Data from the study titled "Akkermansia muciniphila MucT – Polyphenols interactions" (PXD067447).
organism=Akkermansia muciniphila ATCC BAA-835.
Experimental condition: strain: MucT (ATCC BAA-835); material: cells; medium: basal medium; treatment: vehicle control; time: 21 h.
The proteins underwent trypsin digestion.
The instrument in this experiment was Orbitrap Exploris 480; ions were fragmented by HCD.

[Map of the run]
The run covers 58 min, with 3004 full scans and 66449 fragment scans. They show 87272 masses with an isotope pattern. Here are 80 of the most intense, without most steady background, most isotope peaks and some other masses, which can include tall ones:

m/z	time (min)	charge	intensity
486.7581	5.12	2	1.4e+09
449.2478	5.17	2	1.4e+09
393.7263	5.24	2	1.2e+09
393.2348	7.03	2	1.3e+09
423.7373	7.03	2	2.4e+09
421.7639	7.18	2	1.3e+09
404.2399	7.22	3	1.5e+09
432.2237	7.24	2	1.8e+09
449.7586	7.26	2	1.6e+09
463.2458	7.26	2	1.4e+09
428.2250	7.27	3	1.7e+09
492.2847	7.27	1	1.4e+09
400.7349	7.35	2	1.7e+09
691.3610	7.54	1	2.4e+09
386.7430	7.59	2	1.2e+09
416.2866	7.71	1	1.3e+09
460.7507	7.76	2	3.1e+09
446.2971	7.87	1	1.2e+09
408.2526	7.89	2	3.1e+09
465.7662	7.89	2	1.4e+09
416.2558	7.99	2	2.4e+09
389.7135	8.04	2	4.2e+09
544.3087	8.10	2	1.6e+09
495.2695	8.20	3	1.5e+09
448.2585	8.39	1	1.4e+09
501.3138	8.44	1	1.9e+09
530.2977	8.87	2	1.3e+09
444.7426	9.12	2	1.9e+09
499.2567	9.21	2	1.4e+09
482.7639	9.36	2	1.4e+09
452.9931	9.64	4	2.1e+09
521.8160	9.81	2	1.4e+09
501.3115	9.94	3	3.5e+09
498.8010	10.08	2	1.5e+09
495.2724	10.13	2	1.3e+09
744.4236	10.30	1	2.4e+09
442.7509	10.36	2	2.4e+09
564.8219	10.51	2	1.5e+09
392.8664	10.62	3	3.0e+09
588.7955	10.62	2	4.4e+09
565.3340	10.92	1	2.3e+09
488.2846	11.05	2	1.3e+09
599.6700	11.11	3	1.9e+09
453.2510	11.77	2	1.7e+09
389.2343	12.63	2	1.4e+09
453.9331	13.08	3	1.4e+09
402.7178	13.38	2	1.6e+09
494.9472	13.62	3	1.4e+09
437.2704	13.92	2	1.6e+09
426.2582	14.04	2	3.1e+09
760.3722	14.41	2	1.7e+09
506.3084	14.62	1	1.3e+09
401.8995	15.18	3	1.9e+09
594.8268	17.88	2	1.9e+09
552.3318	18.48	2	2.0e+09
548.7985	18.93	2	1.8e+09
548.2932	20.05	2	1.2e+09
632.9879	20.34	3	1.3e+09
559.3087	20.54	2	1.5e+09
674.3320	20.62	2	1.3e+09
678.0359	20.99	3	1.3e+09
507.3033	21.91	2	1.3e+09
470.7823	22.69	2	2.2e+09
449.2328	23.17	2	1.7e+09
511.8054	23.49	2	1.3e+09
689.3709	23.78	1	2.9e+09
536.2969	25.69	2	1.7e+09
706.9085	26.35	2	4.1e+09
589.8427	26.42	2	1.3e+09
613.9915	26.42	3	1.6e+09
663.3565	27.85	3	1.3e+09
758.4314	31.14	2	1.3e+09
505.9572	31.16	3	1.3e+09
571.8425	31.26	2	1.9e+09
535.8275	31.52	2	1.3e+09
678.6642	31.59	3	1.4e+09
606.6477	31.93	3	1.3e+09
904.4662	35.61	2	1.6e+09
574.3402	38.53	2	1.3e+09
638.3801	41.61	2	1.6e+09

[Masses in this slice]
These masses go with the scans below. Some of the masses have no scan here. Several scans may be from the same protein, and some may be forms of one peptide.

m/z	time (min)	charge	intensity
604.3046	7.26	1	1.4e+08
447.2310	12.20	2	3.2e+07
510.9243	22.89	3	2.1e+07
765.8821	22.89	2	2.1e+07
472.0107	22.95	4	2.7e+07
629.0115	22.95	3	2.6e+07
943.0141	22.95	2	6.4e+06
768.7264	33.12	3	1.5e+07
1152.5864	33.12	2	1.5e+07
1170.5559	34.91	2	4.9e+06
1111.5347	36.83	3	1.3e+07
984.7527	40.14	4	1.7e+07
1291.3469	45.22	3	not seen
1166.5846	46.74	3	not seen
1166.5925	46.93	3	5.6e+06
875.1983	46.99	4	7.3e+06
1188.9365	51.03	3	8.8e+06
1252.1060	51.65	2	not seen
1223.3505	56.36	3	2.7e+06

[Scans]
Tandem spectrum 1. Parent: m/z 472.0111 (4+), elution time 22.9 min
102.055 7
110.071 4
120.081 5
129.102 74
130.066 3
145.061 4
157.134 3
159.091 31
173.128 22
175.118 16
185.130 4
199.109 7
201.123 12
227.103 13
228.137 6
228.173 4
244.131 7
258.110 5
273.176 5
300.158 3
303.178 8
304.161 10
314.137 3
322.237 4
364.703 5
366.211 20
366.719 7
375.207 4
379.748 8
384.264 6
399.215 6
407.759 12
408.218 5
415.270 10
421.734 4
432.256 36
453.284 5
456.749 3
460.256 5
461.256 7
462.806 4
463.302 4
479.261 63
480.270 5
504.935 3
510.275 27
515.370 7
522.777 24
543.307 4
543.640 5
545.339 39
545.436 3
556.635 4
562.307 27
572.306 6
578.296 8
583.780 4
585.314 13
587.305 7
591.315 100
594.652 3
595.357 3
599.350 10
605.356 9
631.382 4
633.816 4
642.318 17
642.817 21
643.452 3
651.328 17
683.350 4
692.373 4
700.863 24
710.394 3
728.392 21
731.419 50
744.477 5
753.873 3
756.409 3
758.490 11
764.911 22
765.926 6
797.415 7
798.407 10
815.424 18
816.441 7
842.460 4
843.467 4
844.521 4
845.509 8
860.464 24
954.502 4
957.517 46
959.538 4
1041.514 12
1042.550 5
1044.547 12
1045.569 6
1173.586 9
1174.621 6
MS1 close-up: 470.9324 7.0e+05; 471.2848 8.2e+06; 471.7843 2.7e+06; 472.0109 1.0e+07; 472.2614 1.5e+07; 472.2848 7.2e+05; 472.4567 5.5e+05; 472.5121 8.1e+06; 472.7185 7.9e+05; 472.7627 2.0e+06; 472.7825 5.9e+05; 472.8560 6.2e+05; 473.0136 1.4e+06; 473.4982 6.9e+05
Match: ISGVKVQESPEWLKER
Confidence: 0.99
Protein: Phenylalanine--tRNA ligase beta subunit (pheT, B2UP38)
Interpreted peaks: 102.055 -> imm(E) | 145.061 -> internal SG | 159.091 -> imm(W) | 173.128 -> a2 | 175.118 -> y1 | 199.109 -> internal PE-28 | 201.123 -> b2 | 227.103 -> internal PE | 228.173 -> internal VK | 244.131 -> internal SGV | 258.110 -> internal QE | 273.176 -> y4^2 | 304.161 -> y2 | 314.137 -> internal ESP | 366.211 -> y5^2 | 421.734 -> y6-18^2 | 432.256 -> y3 | 479.261 -> y7^2 | 510.275 -> y12^3 | 522.777 -> y8^2 | 545.339 -> y4 | 562.307 -> y14^3 | 578.296 -> y9-18^2 | 587.305 -> y9^2 | 591.315 -> y15^3 | 642.318 -> y10-18^2 | 642.817 -> y10-17^2 | 651.328 -> y10^2 | 700.863 -> y11^2 | 731.419 -> y5 | 764.911 -> y12^2 | 842.460 -> y6-18 | 843.467 -> y6-18+i | 860.464 -> y6 | 957.517 -> y7 | 1044.547 -> y8 | 1173.586 -> y9

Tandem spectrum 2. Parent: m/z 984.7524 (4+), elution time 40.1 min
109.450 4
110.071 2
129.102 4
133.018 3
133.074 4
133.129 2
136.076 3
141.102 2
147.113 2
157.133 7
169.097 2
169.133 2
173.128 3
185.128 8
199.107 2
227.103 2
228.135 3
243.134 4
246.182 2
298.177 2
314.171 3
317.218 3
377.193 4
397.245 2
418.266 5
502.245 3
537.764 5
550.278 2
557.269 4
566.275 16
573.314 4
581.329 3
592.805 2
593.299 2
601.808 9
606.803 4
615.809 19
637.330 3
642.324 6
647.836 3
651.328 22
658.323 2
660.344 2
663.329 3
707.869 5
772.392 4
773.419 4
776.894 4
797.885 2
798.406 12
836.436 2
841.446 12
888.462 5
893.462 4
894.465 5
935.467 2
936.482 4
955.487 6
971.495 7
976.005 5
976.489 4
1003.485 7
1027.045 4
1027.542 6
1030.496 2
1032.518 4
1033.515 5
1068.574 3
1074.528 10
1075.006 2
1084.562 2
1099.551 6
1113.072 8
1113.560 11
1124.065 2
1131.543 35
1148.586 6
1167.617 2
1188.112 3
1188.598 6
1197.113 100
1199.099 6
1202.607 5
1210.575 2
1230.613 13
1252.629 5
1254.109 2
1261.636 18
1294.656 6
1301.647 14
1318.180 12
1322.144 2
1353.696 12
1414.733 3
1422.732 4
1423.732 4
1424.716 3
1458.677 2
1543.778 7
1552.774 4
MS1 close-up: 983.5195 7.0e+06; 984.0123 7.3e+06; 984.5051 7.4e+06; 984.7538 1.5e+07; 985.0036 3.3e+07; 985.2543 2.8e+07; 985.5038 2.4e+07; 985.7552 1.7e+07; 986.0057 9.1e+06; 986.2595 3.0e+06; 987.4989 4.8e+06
Match: GYRPVSIDDAGVALEPAGDFVRLDQPELNPYYTAVK
Confidence: 0.99
Protein: Phenylalanine--tRNA ligase beta subunit (pheT, B2UP38)
Interpreted peaks: 129.102 -> y1-18 | 136.076 -> imm(Y) | 141.102 -> internal PA-28 | 147.113 -> y1 | 157.133 -> internal AL-28 | 169.097 -> internal PA | 185.128 -> internal AL | 199.107 -> internal EP-28 | 227.103 -> internal EP | 228.135 -> internal LN | 243.134 -> internal LE | 246.182 -> y2 | 314.171 -> internal ALE | 317.218 -> y3 | 377.193 -> b3 | 397.245 -> internal PVSI | 418.266 -> y4 | 502.245 -> b9^2 | 537.764 -> b10^2 | 557.269 -> b11-18^2 | 566.275 -> b11^2 | 573.314 -> b5 | 581.329 -> y5 | 606.803 -> b12-18^2 | 615.809 -> b12^2 | 647.836 -> y11^2 | 651.328 -> b13^2 | 660.344 -> b6 | 707.869 -> b14^2 | 772.392 -> b15^2 | 798.406 -> y21^3 | 841.446 -> y7 | 888.462 -> b8 | 955.487 -> y8 | 1003.485 -> b9 | 1027.045 -> y17^2 | 1027.542 -> y17^2+i | 1032.518 -> b29^3 | 1068.574 -> y9 | 1074.528 -> b10 | 1084.562 -> y18^2 | 1113.072 -> y19^2 | 1131.543 -> b11 | 1148.586 -> y20^2 | 1188.112 -> y21-18^2 | 1188.598 -> y21-17^2 | 1197.113 -> y21^2 | 1230.613 -> b12 | 1252.629 -> y22-18^2 | 1261.636 -> y22^2 | 1294.656 -> y11 | 1301.647 -> b13 | 1318.180 -> y23^2 | 1353.696 -> y24^2 | 1414.733 -> b14 | 1422.732 -> y12 | 1423.732 -> y12+i | 1543.778 -> b15

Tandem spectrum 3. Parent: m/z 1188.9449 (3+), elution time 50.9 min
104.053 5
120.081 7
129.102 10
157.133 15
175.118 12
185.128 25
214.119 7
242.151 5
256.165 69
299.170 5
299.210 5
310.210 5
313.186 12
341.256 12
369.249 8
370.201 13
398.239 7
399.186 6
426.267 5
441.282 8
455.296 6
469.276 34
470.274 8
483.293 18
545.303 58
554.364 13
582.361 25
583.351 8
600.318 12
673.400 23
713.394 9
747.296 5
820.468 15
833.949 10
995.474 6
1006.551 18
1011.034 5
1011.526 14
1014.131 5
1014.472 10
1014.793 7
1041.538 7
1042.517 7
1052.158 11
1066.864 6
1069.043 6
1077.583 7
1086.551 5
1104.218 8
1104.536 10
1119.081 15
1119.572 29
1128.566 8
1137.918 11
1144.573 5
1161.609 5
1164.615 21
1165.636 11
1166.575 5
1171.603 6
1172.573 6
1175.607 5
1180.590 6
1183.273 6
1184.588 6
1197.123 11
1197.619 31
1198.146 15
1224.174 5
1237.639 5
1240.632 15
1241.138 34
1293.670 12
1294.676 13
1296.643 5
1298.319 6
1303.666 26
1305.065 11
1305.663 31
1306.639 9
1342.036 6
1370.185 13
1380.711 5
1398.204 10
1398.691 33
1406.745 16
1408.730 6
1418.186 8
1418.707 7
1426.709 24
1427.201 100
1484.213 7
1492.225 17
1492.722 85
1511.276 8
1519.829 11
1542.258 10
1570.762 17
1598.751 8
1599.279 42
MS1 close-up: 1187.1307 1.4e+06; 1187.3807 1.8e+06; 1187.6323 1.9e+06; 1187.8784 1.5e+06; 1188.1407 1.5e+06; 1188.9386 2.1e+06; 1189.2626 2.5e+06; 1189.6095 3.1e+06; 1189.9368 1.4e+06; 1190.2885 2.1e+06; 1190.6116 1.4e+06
Match: ALAIGGVMGGEESGVTDATTDIILESAWFKPSSVR
Confidence: 0.90
Protein: Phenylalanine--tRNA ligase beta subunit (pheT, B2UP38)
Interpreted peaks: 104.053 -> imm(M) | 120.081 -> imm(F) | 157.133 -> a2 | 175.118 -> y1 | 185.128 -> b2 | 214.119 -> internal GGV | 242.151 -> internal AIG | 256.165 -> b3 | 299.170 -> internal AIGG | 313.186 -> internal KPS | 341.256 -> a4 | 369.249 -> b4 | 426.267 -> b5 | 455.296 -> a6 | 483.293 -> b6 | 545.303 -> y5 | 554.364 -> a7 | 582.361 -> b7 | 673.400 -> y6 | 713.394 -> b8 | 820.468 -> y7 | 1006.551 -> y8 | 1011.034 -> y18^2 | 1077.583 -> y9 | 1119.081 -> y20^2 | 1144.573 -> a13 | 1164.615 -> y10 | 1172.573 -> b13 | 1183.273 -> precursor-17^3 | 1197.123 -> y22^2 | 1240.632 -> y23^2 | 1241.138 -> y23^2+i | 1293.670 -> y11 | 1294.676 -> y11+i | 1296.643 -> y24-17^2 | 1398.204 -> y26^2 | 1406.745 -> y12 | 1418.186 -> y27-17^2 | 1426.709 -> y27^2 | 1492.225 -> y28^2 | 1519.829 -> y13 | 1598.751 -> y31^2

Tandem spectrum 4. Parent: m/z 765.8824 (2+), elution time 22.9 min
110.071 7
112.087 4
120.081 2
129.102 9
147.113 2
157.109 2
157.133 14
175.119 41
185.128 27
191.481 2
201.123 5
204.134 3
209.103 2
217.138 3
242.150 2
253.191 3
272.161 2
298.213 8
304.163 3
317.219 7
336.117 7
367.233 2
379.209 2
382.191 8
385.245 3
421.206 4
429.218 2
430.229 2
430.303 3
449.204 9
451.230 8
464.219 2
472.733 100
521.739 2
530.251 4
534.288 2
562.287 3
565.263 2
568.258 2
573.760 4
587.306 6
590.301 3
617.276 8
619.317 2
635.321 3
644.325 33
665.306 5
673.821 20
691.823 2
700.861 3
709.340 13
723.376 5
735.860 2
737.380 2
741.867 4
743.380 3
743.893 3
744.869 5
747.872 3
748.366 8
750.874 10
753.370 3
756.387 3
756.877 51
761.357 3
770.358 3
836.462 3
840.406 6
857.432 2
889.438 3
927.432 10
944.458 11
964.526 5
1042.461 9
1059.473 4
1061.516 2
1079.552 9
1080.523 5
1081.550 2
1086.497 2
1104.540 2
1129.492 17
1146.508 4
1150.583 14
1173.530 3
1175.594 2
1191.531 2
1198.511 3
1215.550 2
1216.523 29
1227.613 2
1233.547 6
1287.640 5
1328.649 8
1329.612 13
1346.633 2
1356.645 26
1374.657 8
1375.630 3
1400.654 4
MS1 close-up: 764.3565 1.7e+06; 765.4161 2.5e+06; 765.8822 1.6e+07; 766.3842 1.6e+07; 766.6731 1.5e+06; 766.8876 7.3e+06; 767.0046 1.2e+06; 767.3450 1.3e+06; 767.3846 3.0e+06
Match: LALSSDSSYRFER
Confidence: 0.99
Protein: Phenylalanine--tRNA ligase beta subunit (pheT, B2UP38)
Interpreted peaks: 112.087 -> imm(R-17) | 120.081 -> imm(F) | 157.109 -> y1-18 | 157.133 -> a2 | 175.119 -> y1 | 185.128 -> b2 | 201.123 -> internal LS | 272.161 -> internal ALS | 298.213 -> b3 | 304.163 -> y2 | 367.233 -> b4-18 | 385.245 -> b4 | 429.218 -> y6^2 | 451.230 -> y3 | 464.219 -> y7-17^2 | 472.733 -> y7^2 | 521.739 -> y8-17^2 | 530.251 -> y8^2 | 573.760 -> y9^2 | 587.306 -> b6 | 590.301 -> y4-17 | 617.276 -> y10^2 | 665.306 -> y11-17^2 | 673.821 -> y11^2 | 709.340 -> y12^2 | 753.370 -> y5-17 | 756.877 -> precursor-18^2 | 761.357 -> b8 | 840.406 -> y6-17 | 857.432 -> y6 | 927.432 -> y7-17 | 944.458 -> y7 | 1042.461 -> y8-17 | 1059.473 -> y8 | 1080.523 -> b10 | 1129.492 -> y9-17 | 1146.508 -> y9 | 1215.550 -> y10-18 | 1216.523 -> y10-17 | 1227.613 -> b11 | 1233.547 -> y10 | 1328.649 -> a12 | 1329.612 -> y11-17 | 1346.633 -> y11 | 1356.645 -> b12 | 1400.654 -> y12-17
Likely co-fragmented peptide: MIHADQLSKEFGR (2+), giving 379.209 -> y3 | 382.191 -> b3 | 568.258 -> b5 | 723.376 -> y6 | 836.462 -> y7 | 964.526 -> y8 | 1079.552 -> y9 | 1150.583 -> y10 | 1287.640 -> y11

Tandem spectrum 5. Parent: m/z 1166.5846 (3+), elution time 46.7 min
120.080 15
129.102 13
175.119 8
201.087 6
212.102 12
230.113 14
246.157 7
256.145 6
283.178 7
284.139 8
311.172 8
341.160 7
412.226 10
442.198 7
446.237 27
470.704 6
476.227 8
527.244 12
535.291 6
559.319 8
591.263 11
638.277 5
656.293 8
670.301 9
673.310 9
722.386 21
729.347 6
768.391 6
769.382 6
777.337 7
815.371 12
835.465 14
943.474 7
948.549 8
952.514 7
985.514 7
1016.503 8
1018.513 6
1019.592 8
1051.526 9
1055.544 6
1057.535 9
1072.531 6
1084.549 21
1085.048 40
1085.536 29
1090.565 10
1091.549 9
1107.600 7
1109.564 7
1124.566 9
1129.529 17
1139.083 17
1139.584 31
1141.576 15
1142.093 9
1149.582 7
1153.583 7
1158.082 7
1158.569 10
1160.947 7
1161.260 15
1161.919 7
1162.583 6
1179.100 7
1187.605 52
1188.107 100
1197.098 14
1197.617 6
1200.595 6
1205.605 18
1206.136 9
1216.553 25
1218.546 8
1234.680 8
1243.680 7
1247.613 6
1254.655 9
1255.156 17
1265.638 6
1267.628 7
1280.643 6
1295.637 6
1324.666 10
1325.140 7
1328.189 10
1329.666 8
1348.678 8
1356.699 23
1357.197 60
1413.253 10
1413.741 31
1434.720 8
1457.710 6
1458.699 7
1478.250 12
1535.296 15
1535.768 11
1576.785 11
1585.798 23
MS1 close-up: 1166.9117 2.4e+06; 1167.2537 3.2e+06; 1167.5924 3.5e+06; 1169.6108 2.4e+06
Match: GATVTNELGFVQLPWKALDQISGGSISHEEGTR
Confidence: 0.90
Protein: Phenylalanine--tRNA ligase beta subunit (pheT, B2UP38)
Interpreted peaks: 120.080 -> imm(F) | 175.119 -> y1 | 212.102 -> b3-18 | 230.113 -> b3 | 311.172 -> b4-18 | 412.226 -> b5-18 | 527.244 -> b6-17 | 591.263 -> y5 | 656.293 -> b7-17 | 673.310 -> b7 | 729.347 -> y14^2 | 768.391 -> b8-18 | 769.382 -> b8-17 | 815.371 -> y7 | 1072.531 -> b11-17 | 1084.549 -> y20^2 | 1085.048 -> y20^2+i | 1129.529 -> y11 | 1160.947 -> precursor-17^3 | 1200.595 -> b12-17 | 1216.553 -> y12 | 1254.655 -> y23^2 | 1255.156 -> y23^2+i | 1328.189 -> y24^2 | 1329.666 -> y13 | 1356.699 -> y25^2 | 1357.197 -> y25^2+i | 1413.253 -> y26^2 | 1457.710 -> y14 | 1576.785 -> y29-17^2

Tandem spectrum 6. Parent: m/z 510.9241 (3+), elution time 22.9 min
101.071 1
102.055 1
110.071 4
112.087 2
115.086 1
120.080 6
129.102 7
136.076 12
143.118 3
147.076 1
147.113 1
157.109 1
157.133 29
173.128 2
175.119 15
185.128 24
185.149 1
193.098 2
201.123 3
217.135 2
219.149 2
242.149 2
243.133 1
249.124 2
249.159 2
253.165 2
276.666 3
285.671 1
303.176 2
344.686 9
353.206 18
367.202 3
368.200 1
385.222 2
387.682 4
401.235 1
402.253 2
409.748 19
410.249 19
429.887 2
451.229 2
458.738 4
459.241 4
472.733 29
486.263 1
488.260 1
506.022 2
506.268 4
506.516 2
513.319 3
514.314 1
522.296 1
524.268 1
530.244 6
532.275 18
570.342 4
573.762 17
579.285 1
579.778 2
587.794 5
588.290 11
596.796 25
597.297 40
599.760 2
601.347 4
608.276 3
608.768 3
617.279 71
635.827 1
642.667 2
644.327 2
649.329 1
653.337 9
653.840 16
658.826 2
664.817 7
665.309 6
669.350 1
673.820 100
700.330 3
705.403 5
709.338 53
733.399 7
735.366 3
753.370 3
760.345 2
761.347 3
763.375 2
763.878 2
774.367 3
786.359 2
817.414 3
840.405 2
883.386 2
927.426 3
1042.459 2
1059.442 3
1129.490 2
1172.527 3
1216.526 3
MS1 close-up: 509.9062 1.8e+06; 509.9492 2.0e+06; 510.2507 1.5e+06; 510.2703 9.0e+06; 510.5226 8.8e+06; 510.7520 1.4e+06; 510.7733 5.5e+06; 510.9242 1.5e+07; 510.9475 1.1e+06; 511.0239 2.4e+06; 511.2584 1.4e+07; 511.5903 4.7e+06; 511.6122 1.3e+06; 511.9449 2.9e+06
Same neutral mass as scan 4, at another charge and at about the same time. Shared peaks include scan 4's y1, y3, y7^2, y8^2, y9^2, y10^2, y11^2 and y12^2.
Match: LALSSDSSYRFER
Confidence: 0.99
Protein: Phenylalanine--tRNA ligase beta subunit (pheT, B2UP38)
Interpreted peaks: 102.055 -> imm(E) | 112.087 -> imm(R-17) | 120.080 -> imm(F) | 136.076 -> imm(Y) | 157.109 -> y1-18 | 157.133 -> a2 | 173.128 -> internal LS-28 | 175.119 -> y1 | 185.128 -> b2 | 201.123 -> internal LS | 451.229 -> y3 | 472.733 -> y7^2 | 530.244 -> y8^2 | 573.762 -> y9^2 | 608.276 -> y10-18^2 | 608.768 -> y10-17^2 | 617.279 -> y10^2 | 664.817 -> y11-18^2 | 665.309 -> y11-17^2 | 673.820 -> y11^2 | 700.330 -> y12-18^2 | 709.338 -> y12^2 | 753.370 -> y5-17 | 840.405 -> y6-17 | 927.426 -> y7-17 | 1042.459 -> y8-17 | 1129.490 -> y9-17 | 1216.526 -> y10-17

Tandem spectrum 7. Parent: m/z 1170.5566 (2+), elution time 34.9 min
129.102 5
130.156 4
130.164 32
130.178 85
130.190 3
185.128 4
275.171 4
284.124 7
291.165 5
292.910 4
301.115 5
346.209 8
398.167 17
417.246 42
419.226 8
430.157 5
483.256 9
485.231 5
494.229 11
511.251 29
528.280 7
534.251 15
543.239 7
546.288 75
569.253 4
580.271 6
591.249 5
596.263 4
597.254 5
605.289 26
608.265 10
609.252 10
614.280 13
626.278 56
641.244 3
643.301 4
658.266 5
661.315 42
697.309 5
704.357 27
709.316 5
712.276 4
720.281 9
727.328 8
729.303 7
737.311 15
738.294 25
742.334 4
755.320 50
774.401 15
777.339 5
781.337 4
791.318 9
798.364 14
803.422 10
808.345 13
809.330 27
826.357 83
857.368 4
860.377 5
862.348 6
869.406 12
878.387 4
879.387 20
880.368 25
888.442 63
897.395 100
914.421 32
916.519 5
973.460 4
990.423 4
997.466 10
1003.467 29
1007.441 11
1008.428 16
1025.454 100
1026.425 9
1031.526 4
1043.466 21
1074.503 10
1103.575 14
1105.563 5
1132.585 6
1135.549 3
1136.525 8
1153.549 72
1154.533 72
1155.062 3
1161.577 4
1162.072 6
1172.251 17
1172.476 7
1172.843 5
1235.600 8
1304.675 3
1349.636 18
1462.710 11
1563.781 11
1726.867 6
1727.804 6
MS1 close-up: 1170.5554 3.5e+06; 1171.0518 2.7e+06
Match: ALDGQEYTLNCTDLVVADQSGK
Confidence: 0.90
Protein: Phenylalanine--tRNA ligase beta subunit (pheT, B2UP38)
Interpreted peaks: 129.102 -> y1-18 | 185.128 -> b2 | 291.165 -> y3 | 419.226 -> y4 | 485.231 -> b5 | 534.251 -> y5 | 596.263 -> b6-18 | 597.254 -> b6-17 | 605.289 -> y6 | 614.280 -> b6 | 704.357 -> y7 | 777.339 -> b7 | 803.422 -> y8 | 860.377 -> b8-18 | 878.387 -> b8 | 916.519 -> y9 | 973.460 -> b9-18 | 1031.526 -> y10 | 1132.585 -> y11 | 1235.600 -> y12 | 1349.636 -> y13 | 1462.710 -> y14 | 1563.781 -> y15

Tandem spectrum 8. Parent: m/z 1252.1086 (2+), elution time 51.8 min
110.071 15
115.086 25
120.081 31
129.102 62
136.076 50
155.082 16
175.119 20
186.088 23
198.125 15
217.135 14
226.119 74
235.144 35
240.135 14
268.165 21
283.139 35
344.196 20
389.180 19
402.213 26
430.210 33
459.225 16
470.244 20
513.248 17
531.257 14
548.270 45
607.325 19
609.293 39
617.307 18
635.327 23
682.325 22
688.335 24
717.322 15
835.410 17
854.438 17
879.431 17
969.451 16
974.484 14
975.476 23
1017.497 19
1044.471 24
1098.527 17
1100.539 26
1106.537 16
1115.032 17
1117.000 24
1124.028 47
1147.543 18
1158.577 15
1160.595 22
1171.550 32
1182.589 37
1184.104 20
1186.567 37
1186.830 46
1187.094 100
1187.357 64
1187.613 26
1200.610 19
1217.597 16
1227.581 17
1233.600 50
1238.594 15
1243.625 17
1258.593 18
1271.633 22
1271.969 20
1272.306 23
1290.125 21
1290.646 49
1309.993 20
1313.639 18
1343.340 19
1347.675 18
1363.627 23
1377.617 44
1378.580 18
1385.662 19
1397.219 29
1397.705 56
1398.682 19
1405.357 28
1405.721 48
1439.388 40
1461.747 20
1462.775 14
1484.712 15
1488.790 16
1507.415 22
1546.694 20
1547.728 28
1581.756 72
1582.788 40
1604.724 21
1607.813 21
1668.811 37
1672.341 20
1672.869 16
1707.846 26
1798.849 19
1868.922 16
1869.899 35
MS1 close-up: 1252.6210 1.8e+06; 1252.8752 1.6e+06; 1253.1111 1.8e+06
Match: FSGPFVAESPVDVAYNFQMELR
Confidence: 0.99
Protein: Phenylalanine--tRNA ligase beta subunit (pheT, B2UP38)
Interpreted peaks: 120.081 -> imm(F) | 136.076 -> imm(Y) | 175.119 -> y1 | 389.180 -> b4 | 531.257 -> y4-17 | 607.325 -> a6 | 617.307 -> b6-18 | 635.327 -> b6 | 688.335 -> b7-18 | 835.410 -> b8 | 975.476 -> y17-18^2 | 1100.539 -> y8 | 1106.537 -> y19^2 | 1171.550 -> y9 | 1233.600 -> b12 | 1385.662 -> y11 | 1484.712 -> y12 | 1581.756 -> y13 | 1668.811 -> y14 | 1868.922 -> y16

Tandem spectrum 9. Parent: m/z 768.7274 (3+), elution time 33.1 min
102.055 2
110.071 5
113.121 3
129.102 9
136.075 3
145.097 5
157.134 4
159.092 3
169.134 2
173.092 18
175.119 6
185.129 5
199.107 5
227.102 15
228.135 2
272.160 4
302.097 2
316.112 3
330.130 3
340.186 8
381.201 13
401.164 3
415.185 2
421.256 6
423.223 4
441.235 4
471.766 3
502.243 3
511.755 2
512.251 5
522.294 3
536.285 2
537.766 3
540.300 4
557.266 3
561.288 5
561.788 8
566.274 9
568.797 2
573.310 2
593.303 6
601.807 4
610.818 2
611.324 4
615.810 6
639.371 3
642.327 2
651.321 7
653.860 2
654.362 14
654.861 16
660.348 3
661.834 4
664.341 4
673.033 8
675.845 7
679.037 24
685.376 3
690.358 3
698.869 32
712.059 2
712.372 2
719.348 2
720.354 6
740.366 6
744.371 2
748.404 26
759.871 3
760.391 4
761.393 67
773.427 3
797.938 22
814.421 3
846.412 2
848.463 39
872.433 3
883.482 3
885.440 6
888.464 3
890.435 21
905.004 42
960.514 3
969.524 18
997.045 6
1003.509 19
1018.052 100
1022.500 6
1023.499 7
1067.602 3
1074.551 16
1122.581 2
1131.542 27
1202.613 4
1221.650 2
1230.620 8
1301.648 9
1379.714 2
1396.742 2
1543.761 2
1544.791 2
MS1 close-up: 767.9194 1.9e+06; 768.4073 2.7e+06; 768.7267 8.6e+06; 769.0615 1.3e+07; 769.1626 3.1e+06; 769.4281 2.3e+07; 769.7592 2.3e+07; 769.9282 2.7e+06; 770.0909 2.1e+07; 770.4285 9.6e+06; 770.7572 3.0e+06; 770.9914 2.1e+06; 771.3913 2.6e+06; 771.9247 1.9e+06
Against scan 2, the neutral mass is about 1631.82 Da lighter. Shared peaks include that scan's b10^2, b11, b11^2, b12, b12^2, b13, b13^2 and b15. Moved by the same mass, divided by the ion's charge: scan 2's y21^2 to 381.201 (y7^2 here).
Match: GYRPVSIDDAGVALEPAGDFVR
Confidence: 0.99
Protein: Phenylalanine--tRNA ligase beta subunit (pheT, B2UP38)
Interpreted peaks: 102.055 -> imm(E) | 136.075 -> imm(Y) | 175.119 -> y1 | 228.135 -> internal AGV | 302.097 -> internal DDA | 340.186 -> internal LEP | 381.201 -> y7^2 | 415.185 -> internal IDDA | 421.256 -> y3 | 502.243 -> b9^2 | 536.285 -> y4 | 537.766 -> b10^2 | 557.266 -> b11-18^2 | 566.274 -> b11^2 | 573.310 -> b5 | 593.303 -> y5 | 615.810 -> b12^2 | 642.327 -> b6-18 | 651.321 -> b13^2 | 660.348 -> b6 | 664.341 -> y6 | 698.869 -> b14-18^2 | 744.371 -> y7-17 | 761.393 -> y7 | 773.427 -> b7 | 872.433 -> y8-18 | 888.464 -> b8 | 890.435 -> y8 | 1003.509 -> y9 | 1074.551 -> y10 | 1131.542 -> b11 | 1202.613 -> a12 | 1230.620 -> b12 | 1301.648 -> b13 | 1396.742 -> b14-18 | 1543.761 -> b15

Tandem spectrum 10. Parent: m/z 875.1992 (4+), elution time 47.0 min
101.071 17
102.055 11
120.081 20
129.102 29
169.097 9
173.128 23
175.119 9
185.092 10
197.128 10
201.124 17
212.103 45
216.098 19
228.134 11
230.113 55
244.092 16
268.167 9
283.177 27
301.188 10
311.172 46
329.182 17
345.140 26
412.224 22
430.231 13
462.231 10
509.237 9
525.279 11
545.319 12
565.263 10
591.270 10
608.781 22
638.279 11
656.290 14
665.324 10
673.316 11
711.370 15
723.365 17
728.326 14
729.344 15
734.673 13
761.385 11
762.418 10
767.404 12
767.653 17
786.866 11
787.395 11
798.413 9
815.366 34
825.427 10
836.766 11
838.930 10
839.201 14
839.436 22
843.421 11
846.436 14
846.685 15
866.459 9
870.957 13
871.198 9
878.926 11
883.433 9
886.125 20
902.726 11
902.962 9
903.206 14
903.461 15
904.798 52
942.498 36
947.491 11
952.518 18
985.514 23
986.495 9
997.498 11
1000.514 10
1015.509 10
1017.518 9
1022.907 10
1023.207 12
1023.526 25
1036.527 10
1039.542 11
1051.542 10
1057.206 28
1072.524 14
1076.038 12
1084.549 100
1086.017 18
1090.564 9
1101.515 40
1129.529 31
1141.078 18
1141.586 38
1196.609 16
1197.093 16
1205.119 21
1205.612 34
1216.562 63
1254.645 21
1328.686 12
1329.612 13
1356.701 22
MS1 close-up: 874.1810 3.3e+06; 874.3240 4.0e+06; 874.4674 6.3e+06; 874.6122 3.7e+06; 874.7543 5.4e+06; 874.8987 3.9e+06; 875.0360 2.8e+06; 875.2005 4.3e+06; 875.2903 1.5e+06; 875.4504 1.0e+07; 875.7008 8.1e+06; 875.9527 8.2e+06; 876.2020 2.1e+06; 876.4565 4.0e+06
Same neutral mass as scan 5, at another charge and at about the same time. The peaks in common include scan 5's y5, y7, y11, y12, y14^2, y20^2, y23^2 and y25^2.
Match: GATVTNELGFVQLPWKALDQISGGSISHEEGTR
Confidence: 0.99
Protein: Phenylalanine--tRNA ligase beta subunit (pheT, B2UP38)
Interpreted peaks: 101.071 -> a2 | 102.055 -> imm(E) | 120.081 -> imm(F) | 173.128 -> internal TV-28 | 175.119 -> y1 | 201.124 -> internal TV | 212.103 -> b3-18 | 216.098 -> internal TN | 228.134 -> internal VQ | 230.113 -> b3 | 244.092 -> internal NE | 301.188 -> a4 | 311.172 -> b4-18 | 329.182 -> b4 | 345.140 -> internal TNE | 412.224 -> b5-18 | 430.231 -> b5 | 462.231 -> y4 | 525.279 -> internal QLPW | 565.263 -> y11^2 | 591.270 -> y5 | 608.781 -> y12^2 | 656.290 -> b7-17 | 665.324 -> y13^2 | 673.316 -> b7 | 723.365 -> y20^3 | 728.326 -> y6 | 729.344 -> y14^2 | 786.866 -> y15^2 | 815.366 -> y7 | 836.766 -> y23^3 | 843.421 -> b9 | 870.957 -> precursor-17^4 | 878.926 -> y17^2 | 904.798 -> y25^3 | 942.498 -> y26^3 | 985.514 -> y27^3 | 1023.526 -> y28^3 | 1057.206 -> y29^3 | 1072.524 -> b11-17 | 1076.038 -> y20-17^2 | 1084.549 -> y20^2 | 1129.529 -> y11 | 1141.078 -> y21^2 | 1141.586 -> y21^2+i | 1196.609 -> y22-17^2 | 1205.119 -> y22^2 | 1205.612 -> y22^2+i | 1216.562 -> y12 | 1254.645 -> y23^2 | 1356.701 -> y25^2

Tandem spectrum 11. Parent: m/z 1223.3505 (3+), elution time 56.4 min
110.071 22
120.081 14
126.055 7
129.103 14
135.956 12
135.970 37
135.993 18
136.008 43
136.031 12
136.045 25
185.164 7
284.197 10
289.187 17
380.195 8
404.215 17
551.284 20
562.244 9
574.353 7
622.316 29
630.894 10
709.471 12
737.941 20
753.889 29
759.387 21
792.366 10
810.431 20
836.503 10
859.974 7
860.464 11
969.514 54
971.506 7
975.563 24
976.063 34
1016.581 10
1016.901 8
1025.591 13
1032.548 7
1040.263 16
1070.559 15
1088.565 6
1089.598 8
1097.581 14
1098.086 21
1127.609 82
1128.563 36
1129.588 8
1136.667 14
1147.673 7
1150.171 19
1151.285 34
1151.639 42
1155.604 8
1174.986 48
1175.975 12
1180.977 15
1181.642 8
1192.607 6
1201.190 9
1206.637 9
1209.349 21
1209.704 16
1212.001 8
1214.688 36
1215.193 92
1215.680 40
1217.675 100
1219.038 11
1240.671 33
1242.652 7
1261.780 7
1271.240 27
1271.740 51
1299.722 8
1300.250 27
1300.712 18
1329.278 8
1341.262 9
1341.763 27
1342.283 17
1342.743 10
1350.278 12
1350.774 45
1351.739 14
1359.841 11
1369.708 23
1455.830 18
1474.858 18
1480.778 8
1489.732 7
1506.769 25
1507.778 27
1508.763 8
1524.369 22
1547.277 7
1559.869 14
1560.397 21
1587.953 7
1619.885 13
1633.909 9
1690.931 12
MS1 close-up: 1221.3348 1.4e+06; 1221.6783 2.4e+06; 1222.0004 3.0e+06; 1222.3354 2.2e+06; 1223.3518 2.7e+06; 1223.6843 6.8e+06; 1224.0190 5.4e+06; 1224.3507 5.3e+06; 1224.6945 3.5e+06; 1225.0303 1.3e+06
Match: LVAVGLRPINNIVDITNFVLHELGTPLHAFDAAK
Confidence: 0.99
Protein: Phenylalanine--tRNA ligase beta subunit (pheT, B2UP38)
Interpreted peaks: 110.071 -> imm(H) | 120.081 -> imm(F) | 129.103 -> y1-18 | 185.164 -> a2 | 284.197 -> b3 | 289.187 -> y3 | 380.195 -> y7^2 | 404.215 -> y4 | 551.284 -> y5 | 574.353 -> b11^2 | 622.316 -> y6 | 630.894 -> b12^2 | 709.471 -> b7 | 737.941 -> b14^2 | 753.889 -> y14^2 | 759.387 -> y7 | 810.431 -> y15^2 | 836.503 -> b16-17^2 | 859.974 -> y16^2 | 969.514 -> y9 | 975.563 -> b18^2 | 976.063 -> b18^2+i | 1016.581 -> b19-17^2 | 1070.559 -> y10 | 1088.565 -> y20-18^2 | 1097.581 -> y20^2 | 1098.086 -> y20^2+i | 1150.171 -> b21^2 | 1214.688 -> b22^2 | 1215.193 -> b22^2+i | 1217.675 -> precursor-17^3 | 1240.671 -> y12 | 1271.240 -> b23^2 | 1271.740 -> b23^2+i | 1341.262 -> b25-18^2 | 1341.763 -> b25-17^2 | 1350.278 -> b25^2 | 1359.841 -> b13 | 1369.708 -> y13 | 1474.858 -> b14 | 1489.732 -> y14-17 | 1506.769 -> y14 | 1507.778 -> y14+i | 1587.953 -> b15

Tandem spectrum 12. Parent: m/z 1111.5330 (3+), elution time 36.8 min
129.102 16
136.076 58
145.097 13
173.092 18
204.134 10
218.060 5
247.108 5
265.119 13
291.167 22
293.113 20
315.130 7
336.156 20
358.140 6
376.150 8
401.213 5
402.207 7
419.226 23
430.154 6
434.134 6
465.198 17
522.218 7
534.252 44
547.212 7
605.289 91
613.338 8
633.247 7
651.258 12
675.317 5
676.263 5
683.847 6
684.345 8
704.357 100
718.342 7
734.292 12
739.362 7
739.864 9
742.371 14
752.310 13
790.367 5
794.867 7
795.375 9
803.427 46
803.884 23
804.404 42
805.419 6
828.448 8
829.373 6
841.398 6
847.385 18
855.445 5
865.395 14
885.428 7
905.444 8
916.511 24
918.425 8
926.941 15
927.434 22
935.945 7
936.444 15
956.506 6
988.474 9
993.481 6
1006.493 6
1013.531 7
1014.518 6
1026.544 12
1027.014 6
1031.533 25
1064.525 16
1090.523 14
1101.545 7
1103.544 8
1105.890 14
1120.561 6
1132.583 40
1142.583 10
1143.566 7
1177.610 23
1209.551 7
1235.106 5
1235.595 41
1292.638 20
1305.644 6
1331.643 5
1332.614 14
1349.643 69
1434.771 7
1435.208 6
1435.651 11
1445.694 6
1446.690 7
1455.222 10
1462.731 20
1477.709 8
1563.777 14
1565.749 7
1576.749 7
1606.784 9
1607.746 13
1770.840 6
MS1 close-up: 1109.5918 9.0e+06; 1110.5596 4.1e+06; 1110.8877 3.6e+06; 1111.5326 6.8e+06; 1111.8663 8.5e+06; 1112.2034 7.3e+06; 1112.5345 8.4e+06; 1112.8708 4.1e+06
Against scan 7, this peptide measures about 992.48 Da heavier. Shared peaks include scan 7's y7, y8, y9, y10, y11, y12, y14 and y15. Moved by the same mass: that scan's b2 to 1177.610 (b11 here), b5 to 1477.709 (b14 here).
Match: TAYEGETIKALDGQEYTLNCTDLVVADQSGK
Confidence: 0.99
Protein: Phenylalanine--tRNA ligase beta subunit (pheT, B2UP38)
Interpreted peaks: 129.102 -> y1-18 | 136.076 -> imm(Y) | 145.097 -> a2 | 173.092 -> b2 | 204.134 -> y2 | 218.060 -> internal NC | 247.108 -> internal YT-18 | 265.119 -> internal YT | 291.167 -> y3 | 293.113 -> internal YE | 315.130 -> internal GQE | 336.156 -> b3 | 401.213 -> y4-18 | 419.226 -> y4 | 430.154 -> internal DGQE | 434.134 -> internal NCTD | 465.198 -> b4 | 522.218 -> b5 | 534.252 -> y5 | 605.289 -> y6 | 633.247 -> b6-18 | 651.258 -> b6 | 675.317 -> y13^2 | 704.357 -> y7 | 734.292 -> b7-18 | 739.362 -> b14^2 | 739.864 -> b14^2+i | 752.310 -> b7 | 795.375 -> b15-17^2 | 803.427 -> y8 | 803.884 -> b15^2 | 847.385 -> b8-18 | 865.395 -> b8 | 916.511 -> y9 | 926.941 -> b17-18^2 | 927.434 -> b17-17^2 | 935.945 -> b17^2 | 993.481 -> b9 | 1013.531 -> y10-18 | 1014.518 -> y10-17 | 1031.533 -> y10 | 1064.525 -> b10 | 1132.583 -> y11 | 1177.610 -> b11 | 1235.595 -> y12 | 1292.638 -> b12 | 1331.643 -> b13-18 | 1445.694 -> y14-17 | 1446.690 -> y14-17+i | 1462.731 -> y14 | 1477.709 -> b14 | 1563.777 -> y15 | 1607.746 -> y30-17^2

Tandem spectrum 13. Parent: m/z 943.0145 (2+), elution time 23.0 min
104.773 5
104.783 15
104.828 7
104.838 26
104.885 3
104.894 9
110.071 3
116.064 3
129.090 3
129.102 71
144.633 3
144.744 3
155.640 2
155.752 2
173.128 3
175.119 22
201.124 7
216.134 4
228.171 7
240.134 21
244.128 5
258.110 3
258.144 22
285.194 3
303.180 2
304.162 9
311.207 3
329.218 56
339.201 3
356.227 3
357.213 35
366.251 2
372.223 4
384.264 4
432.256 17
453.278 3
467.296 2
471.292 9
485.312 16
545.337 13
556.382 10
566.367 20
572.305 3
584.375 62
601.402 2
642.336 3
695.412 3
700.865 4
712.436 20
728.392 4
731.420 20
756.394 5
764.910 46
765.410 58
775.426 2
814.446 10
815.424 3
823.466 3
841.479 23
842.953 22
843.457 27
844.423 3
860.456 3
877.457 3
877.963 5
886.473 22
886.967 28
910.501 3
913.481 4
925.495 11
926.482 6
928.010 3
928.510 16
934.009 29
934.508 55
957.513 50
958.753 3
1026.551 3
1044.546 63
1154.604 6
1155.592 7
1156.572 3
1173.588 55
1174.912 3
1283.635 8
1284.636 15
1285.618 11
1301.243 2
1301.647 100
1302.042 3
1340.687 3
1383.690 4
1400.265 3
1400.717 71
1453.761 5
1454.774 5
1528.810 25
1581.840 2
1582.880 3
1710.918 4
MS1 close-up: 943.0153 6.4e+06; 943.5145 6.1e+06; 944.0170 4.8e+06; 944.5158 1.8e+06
The same neutral mass as scan 1, at another charge and at about the same time. The peaks in common include scan 1's y4, y5, y6, y7, y8, y9, y11^2 and y12^2.
Match: ISGVKVQESPEWLKER
Confidence: 0.99
Protein: Phenylalanine--tRNA ligase beta subunit (pheT, B2UP38)
Interpreted peaks: 173.128 -> a2 | 175.119 -> y1 | 201.124 -> b2 | 228.171 -> internal VK | 240.134 -> b3-18 | 244.128 -> internal SGV | 258.110 -> internal QE | 258.144 -> b3 | 285.194 -> internal GVK | 304.162 -> y2 | 329.218 -> a4 | 339.201 -> b4-18 | 356.227 -> internal KVQ | 357.213 -> b4 | 372.223 -> internal SGVK | 432.256 -> y3 | 467.296 -> b5-18 | 485.312 -> b5 | 545.337 -> y4 | 556.382 -> a6 | 566.367 -> b6-18 | 584.375 -> b6 | 695.412 -> b7-17 | 700.865 -> y11^2 | 712.436 -> b7 | 731.420 -> y5 | 756.394 -> y12-17^2 | 764.910 -> y12^2 | 765.410 -> y12^2+i | 814.446 -> y13^2 | 823.466 -> b8-18 | 841.479 -> b8 | 842.953 -> y14^2 | 843.457 -> y14^2+i | 860.456 -> y6 | 877.457 -> y15-18^2 | 877.963 -> y15-17^2 | 886.473 -> y15^2 | 886.967 -> y15^2+i | 910.501 -> b9-18 | 928.510 -> b9 | 934.009 -> precursor-18^2 | 934.508 -> precursor-18^2+i | 957.513 -> y7 | 1044.546 -> y8 | 1154.604 -> b11 | 1156.572 -> y9-17 | 1173.588 -> y9 | 1283.635 -> y10-18 | 1301.647 -> y10 | 1340.687 -> b12 | 1383.690 -> y11-17 | 1400.717 -> y11 | 1453.761 -> b13 | 1454.774 -> b13+i | 1528.810 -> y12 | 1710.918 -> b15

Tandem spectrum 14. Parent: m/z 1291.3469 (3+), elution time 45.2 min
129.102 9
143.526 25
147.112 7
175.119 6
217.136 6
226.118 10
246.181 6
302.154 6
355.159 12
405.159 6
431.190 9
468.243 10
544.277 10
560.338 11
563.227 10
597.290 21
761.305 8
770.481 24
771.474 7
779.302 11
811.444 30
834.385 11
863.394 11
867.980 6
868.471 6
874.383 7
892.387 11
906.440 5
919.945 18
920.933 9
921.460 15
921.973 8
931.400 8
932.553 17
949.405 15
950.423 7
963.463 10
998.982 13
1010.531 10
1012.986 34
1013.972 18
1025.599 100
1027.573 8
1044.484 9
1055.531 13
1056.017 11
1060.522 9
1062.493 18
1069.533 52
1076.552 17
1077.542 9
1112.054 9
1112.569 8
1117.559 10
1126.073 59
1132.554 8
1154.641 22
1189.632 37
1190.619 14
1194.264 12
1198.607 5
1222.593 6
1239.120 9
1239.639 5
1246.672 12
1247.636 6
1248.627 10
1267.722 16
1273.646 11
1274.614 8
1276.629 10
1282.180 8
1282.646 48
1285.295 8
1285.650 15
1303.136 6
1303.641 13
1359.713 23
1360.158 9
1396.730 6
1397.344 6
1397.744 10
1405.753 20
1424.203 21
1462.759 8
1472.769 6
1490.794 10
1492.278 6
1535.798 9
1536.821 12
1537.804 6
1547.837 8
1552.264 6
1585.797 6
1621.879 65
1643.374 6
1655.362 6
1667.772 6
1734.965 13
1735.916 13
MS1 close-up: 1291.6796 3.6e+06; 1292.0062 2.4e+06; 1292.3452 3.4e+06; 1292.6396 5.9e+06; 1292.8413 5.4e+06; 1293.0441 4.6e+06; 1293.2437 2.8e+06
Match: GMLCSASELGLPDKEHGLWILPQELEPGTPISQVVK
Confidence: 0.90
Protein: Phenylalanine--tRNA ligase beta subunit (pheT, B2UP38)
Interpreted peaks: 129.102 -> y1-18 | 147.112 -> y1 | 226.118 -> internal PQ | 246.181 -> y2 | 302.154 -> b3 | 355.159 -> internal PQE | 405.159 -> b4 | 468.243 -> internal LPQE | 560.338 -> y5 | 563.227 -> b6 | 597.290 -> internal PQELE | 761.305 -> b8-18 | 770.481 -> y7 | 779.302 -> b8 | 811.444 -> y15^2 | 863.394 -> b17^2 | 867.980 -> y16^2 | 874.383 -> b9-18 | 892.387 -> b9 | 919.945 -> b18^2 | 931.400 -> b10-18 | 949.405 -> b10 | 1012.986 -> b19^2 | 1025.599 -> y10 | 1044.484 -> b11-18 | 1060.522 -> b20-18^2 | 1062.493 -> b11 | 1069.533 -> b20^2 | 1117.559 -> b21-17^2 | 1126.073 -> b21^2 | 1154.641 -> y11 | 1267.722 -> y12 | 1285.650 -> precursor-17^3 | 1303.136 -> b24^2 | 1303.641 -> b24^2+i | 1396.730 -> y25-18^2 | 1405.753 -> y25^2 | 1424.203 -> b26^2 | 1490.794 -> y27^2 | 1621.879 -> y15 | 1655.362 -> y30^2 | 1734.965 -> y16

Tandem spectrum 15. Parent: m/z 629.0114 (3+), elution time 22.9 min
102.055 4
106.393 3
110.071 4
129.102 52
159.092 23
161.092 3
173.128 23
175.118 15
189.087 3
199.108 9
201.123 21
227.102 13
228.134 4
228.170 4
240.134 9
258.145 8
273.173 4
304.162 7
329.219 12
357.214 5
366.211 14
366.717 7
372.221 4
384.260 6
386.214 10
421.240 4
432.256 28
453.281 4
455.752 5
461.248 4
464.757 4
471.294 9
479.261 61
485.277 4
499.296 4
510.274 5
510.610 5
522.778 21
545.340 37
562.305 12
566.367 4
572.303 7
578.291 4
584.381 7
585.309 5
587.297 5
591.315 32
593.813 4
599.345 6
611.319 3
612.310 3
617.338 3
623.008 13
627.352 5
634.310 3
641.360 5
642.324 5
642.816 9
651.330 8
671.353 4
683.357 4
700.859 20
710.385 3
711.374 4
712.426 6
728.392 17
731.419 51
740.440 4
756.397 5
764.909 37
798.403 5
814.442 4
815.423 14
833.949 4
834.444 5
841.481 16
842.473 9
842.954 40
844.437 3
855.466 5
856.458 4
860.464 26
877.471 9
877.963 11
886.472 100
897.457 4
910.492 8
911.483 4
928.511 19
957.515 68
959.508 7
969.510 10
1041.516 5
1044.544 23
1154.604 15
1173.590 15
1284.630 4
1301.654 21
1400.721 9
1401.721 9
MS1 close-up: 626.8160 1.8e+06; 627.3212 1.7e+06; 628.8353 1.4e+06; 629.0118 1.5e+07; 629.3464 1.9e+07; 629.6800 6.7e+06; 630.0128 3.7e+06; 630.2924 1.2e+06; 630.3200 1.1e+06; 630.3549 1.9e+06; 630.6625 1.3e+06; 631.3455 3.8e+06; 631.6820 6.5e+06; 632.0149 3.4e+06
The same neutral mass as scan 13, at another charge and at about the same time. The peaks in common include scan 13's y9, y10, y11, y11^2, y12^2, y13^2, y14^2 and y15^2.
Match: ISGVKVQESPEWLKER
Confidence: 0.99
Protein: Phenylalanine--tRNA ligase beta subunit (pheT, B2UP38)
Interpreted peaks: 102.055 -> imm(E) | 159.092 -> imm(W) | 173.128 -> a2 | 175.118 -> y1 | 199.108 -> internal PE-28 | 201.123 -> b2 | 227.102 -> internal PE | 228.134 -> internal VQ | 228.170 -> internal VK | 240.134 -> b3-18 | 258.145 -> b3 | 273.173 -> y4^2 | 304.162 -> y2 | 329.219 -> a4 | 357.214 -> b4 | 366.211 -> y5^2 | 372.221 -> internal SGVK | 384.260 -> internal GVKV | 421.240 -> b8^2 | 432.256 -> y3 | 455.752 -> b9-18^2 | 464.757 -> b9^2 | 479.261 -> y7^2 | 522.778 -> y8^2 | 545.340 -> y4 | 562.305 -> y14^3 | 566.367 -> b6-18 | 578.291 -> y9-18^2 | 584.381 -> b6 | 587.297 -> y9^2 | 591.315 -> y15^3 | 623.008 -> precursor-18^3 | 642.324 -> y10-18^2 | 642.816 -> y10-17^2 | 651.330 -> y10^2 | 700.859 -> y11^2 | 712.426 -> b7 | 731.419 -> y5 | 756.397 -> y12-17^2 | 764.909 -> y12^2 | 814.442 -> y13^2 | 833.949 -> y14-18^2 | 834.444 -> y14-17^2 | 841.481 -> b8 | 842.954 -> y14^2 | 860.464 -> y6 | 877.471 -> y15-18^2 | 877.963 -> y15-17^2 | 886.472 -> y15^2 | 910.492 -> b9-18 | 911.483 -> b9-17 | 928.511 -> b9 | 957.515 -> y7 | 1044.544 -> y8 | 1154.604 -> b11 | 1173.590 -> y9 | 1284.630 -> y10-17 | 1301.654 -> y10 | 1400.721 -> y11 | 1401.721 -> y11+i
Likely co-fragmented peptide: TSVNDLQLPNR (2+), giving 189.087 -> b2 | 386.214 -> y3 | 499.296 -> y4 | 740.440 -> y6 | 855.466 -> y7 | 969.510 -> y8

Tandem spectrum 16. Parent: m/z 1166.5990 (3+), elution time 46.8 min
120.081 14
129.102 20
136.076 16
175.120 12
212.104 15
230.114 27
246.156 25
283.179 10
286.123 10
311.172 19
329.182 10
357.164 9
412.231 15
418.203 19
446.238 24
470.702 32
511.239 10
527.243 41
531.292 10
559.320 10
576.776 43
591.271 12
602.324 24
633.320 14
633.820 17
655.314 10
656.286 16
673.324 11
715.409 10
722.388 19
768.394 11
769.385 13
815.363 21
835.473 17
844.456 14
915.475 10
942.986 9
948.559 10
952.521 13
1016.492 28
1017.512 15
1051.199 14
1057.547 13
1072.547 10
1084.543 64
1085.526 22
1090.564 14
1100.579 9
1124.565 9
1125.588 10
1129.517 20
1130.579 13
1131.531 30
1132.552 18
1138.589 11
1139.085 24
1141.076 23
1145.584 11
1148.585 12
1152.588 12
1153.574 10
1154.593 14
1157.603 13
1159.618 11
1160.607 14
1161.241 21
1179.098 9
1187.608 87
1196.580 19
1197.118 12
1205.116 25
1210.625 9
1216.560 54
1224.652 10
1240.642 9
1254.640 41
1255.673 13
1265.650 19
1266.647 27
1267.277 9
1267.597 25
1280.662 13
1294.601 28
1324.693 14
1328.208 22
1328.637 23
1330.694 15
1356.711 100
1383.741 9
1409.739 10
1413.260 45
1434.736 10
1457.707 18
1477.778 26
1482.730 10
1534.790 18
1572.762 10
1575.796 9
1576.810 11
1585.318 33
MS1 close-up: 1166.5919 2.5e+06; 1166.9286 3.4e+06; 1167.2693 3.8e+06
Same neutral mass as scan 10, at another charge and at about the same time. Shared peaks include that scan's y7, y11, y12, y20^2, y21^2, y22^2, y23^2 and y25^2.
Match: GATVTNELGFVQLPWKALDQISGGSISHEEGTR
Confidence: 0.99
Protein: Phenylalanine--tRNA ligase beta subunit (pheT, B2UP38)
Interpreted peaks: 120.081 -> imm(F) | 175.120 -> y1 | 212.104 -> b3-18 | 230.114 -> b3 | 311.172 -> b4-18 | 329.182 -> b4 | 527.243 -> b6-17 | 591.271 -> y5 | 655.314 -> b7-18 | 656.286 -> b7-17 | 673.324 -> b7 | 768.394 -> b8-18 | 769.385 -> b8-17 | 815.363 -> y7 | 942.986 -> y18^2 | 1072.547 -> b11-17 | 1084.543 -> y20^2 | 1129.517 -> y11 | 1132.552 -> y21-17^2 | 1141.076 -> y21^2 | 1160.607 -> precursor-18^3 | 1196.580 -> y22-17^2 | 1205.116 -> y22^2 | 1216.560 -> y12 | 1254.640 -> y23^2 | 1330.694 -> b13 | 1356.711 -> y25^2 | 1409.739 -> b14-18 | 1413.260 -> y26^2 | 1457.707 -> y14 | 1477.778 -> y27^2 | 1534.790 -> y28^2 | 1576.810 -> y29-17^2 | 1585.318 -> y29^2

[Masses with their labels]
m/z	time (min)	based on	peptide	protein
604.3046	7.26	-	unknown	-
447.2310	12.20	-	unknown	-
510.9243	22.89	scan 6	LALSSDSSYRFER	pheT
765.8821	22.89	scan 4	LALSSDSSYRFER	pheT
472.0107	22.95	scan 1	ISGVKVQESPEWLKER	pheT
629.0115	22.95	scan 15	ISGVKVQESPEWLKER	pheT
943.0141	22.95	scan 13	ISGVKVQESPEWLKER	pheT
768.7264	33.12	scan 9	GYRPVSIDDAGVALEPAGDFVR	pheT
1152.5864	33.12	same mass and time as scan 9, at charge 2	GYRPVSIDDAGVALEPAGDFVR	pheT
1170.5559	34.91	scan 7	ALDGQEYTLNCTDLVVADQSGK	pheT
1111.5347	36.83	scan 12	TAYEGETIKALDGQEYTLNCTDLVVADQSGK	pheT
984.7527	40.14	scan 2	GYRPVSIDDAGVALEPAGDFVRLDQPELNPYYTAVK	pheT
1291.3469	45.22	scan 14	GMLCSASELGLPDKEHGLWILPQELEPGTPISQVVK	pheT
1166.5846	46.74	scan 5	GATVTNELGFVQLPWKALDQISGGSISHEEGTR	pheT
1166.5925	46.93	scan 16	GATVTNELGFVQLPWKALDQISGGSISHEEGTR	pheT
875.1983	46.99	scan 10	GATVTNELGFVQLPWKALDQISGGSISHEEGTR	pheT
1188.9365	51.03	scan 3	ALAIGGVMGGEESGVTDATTDIILESAWFKPSSVR	pheT
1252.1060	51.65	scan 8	FSGPFVAESPVDVAYNFQMELR	pheT
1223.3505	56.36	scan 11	LVAVGLRPINNIVDITNFVLHELGTPLHAFDAAK	pheT

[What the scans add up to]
- Scans 1, 2, 3, 4, 5, 6, 7, 8, 9, 10, 11, 12, 13, 14, 15 and 16: 11 peptides of Phenylalanine--tRNA ligase beta subunit (pheT, B2UP38). These scans cover residues 118-153, 186-271, 280-345, 351-363, 428-460 and 509-530 of its 839 residues.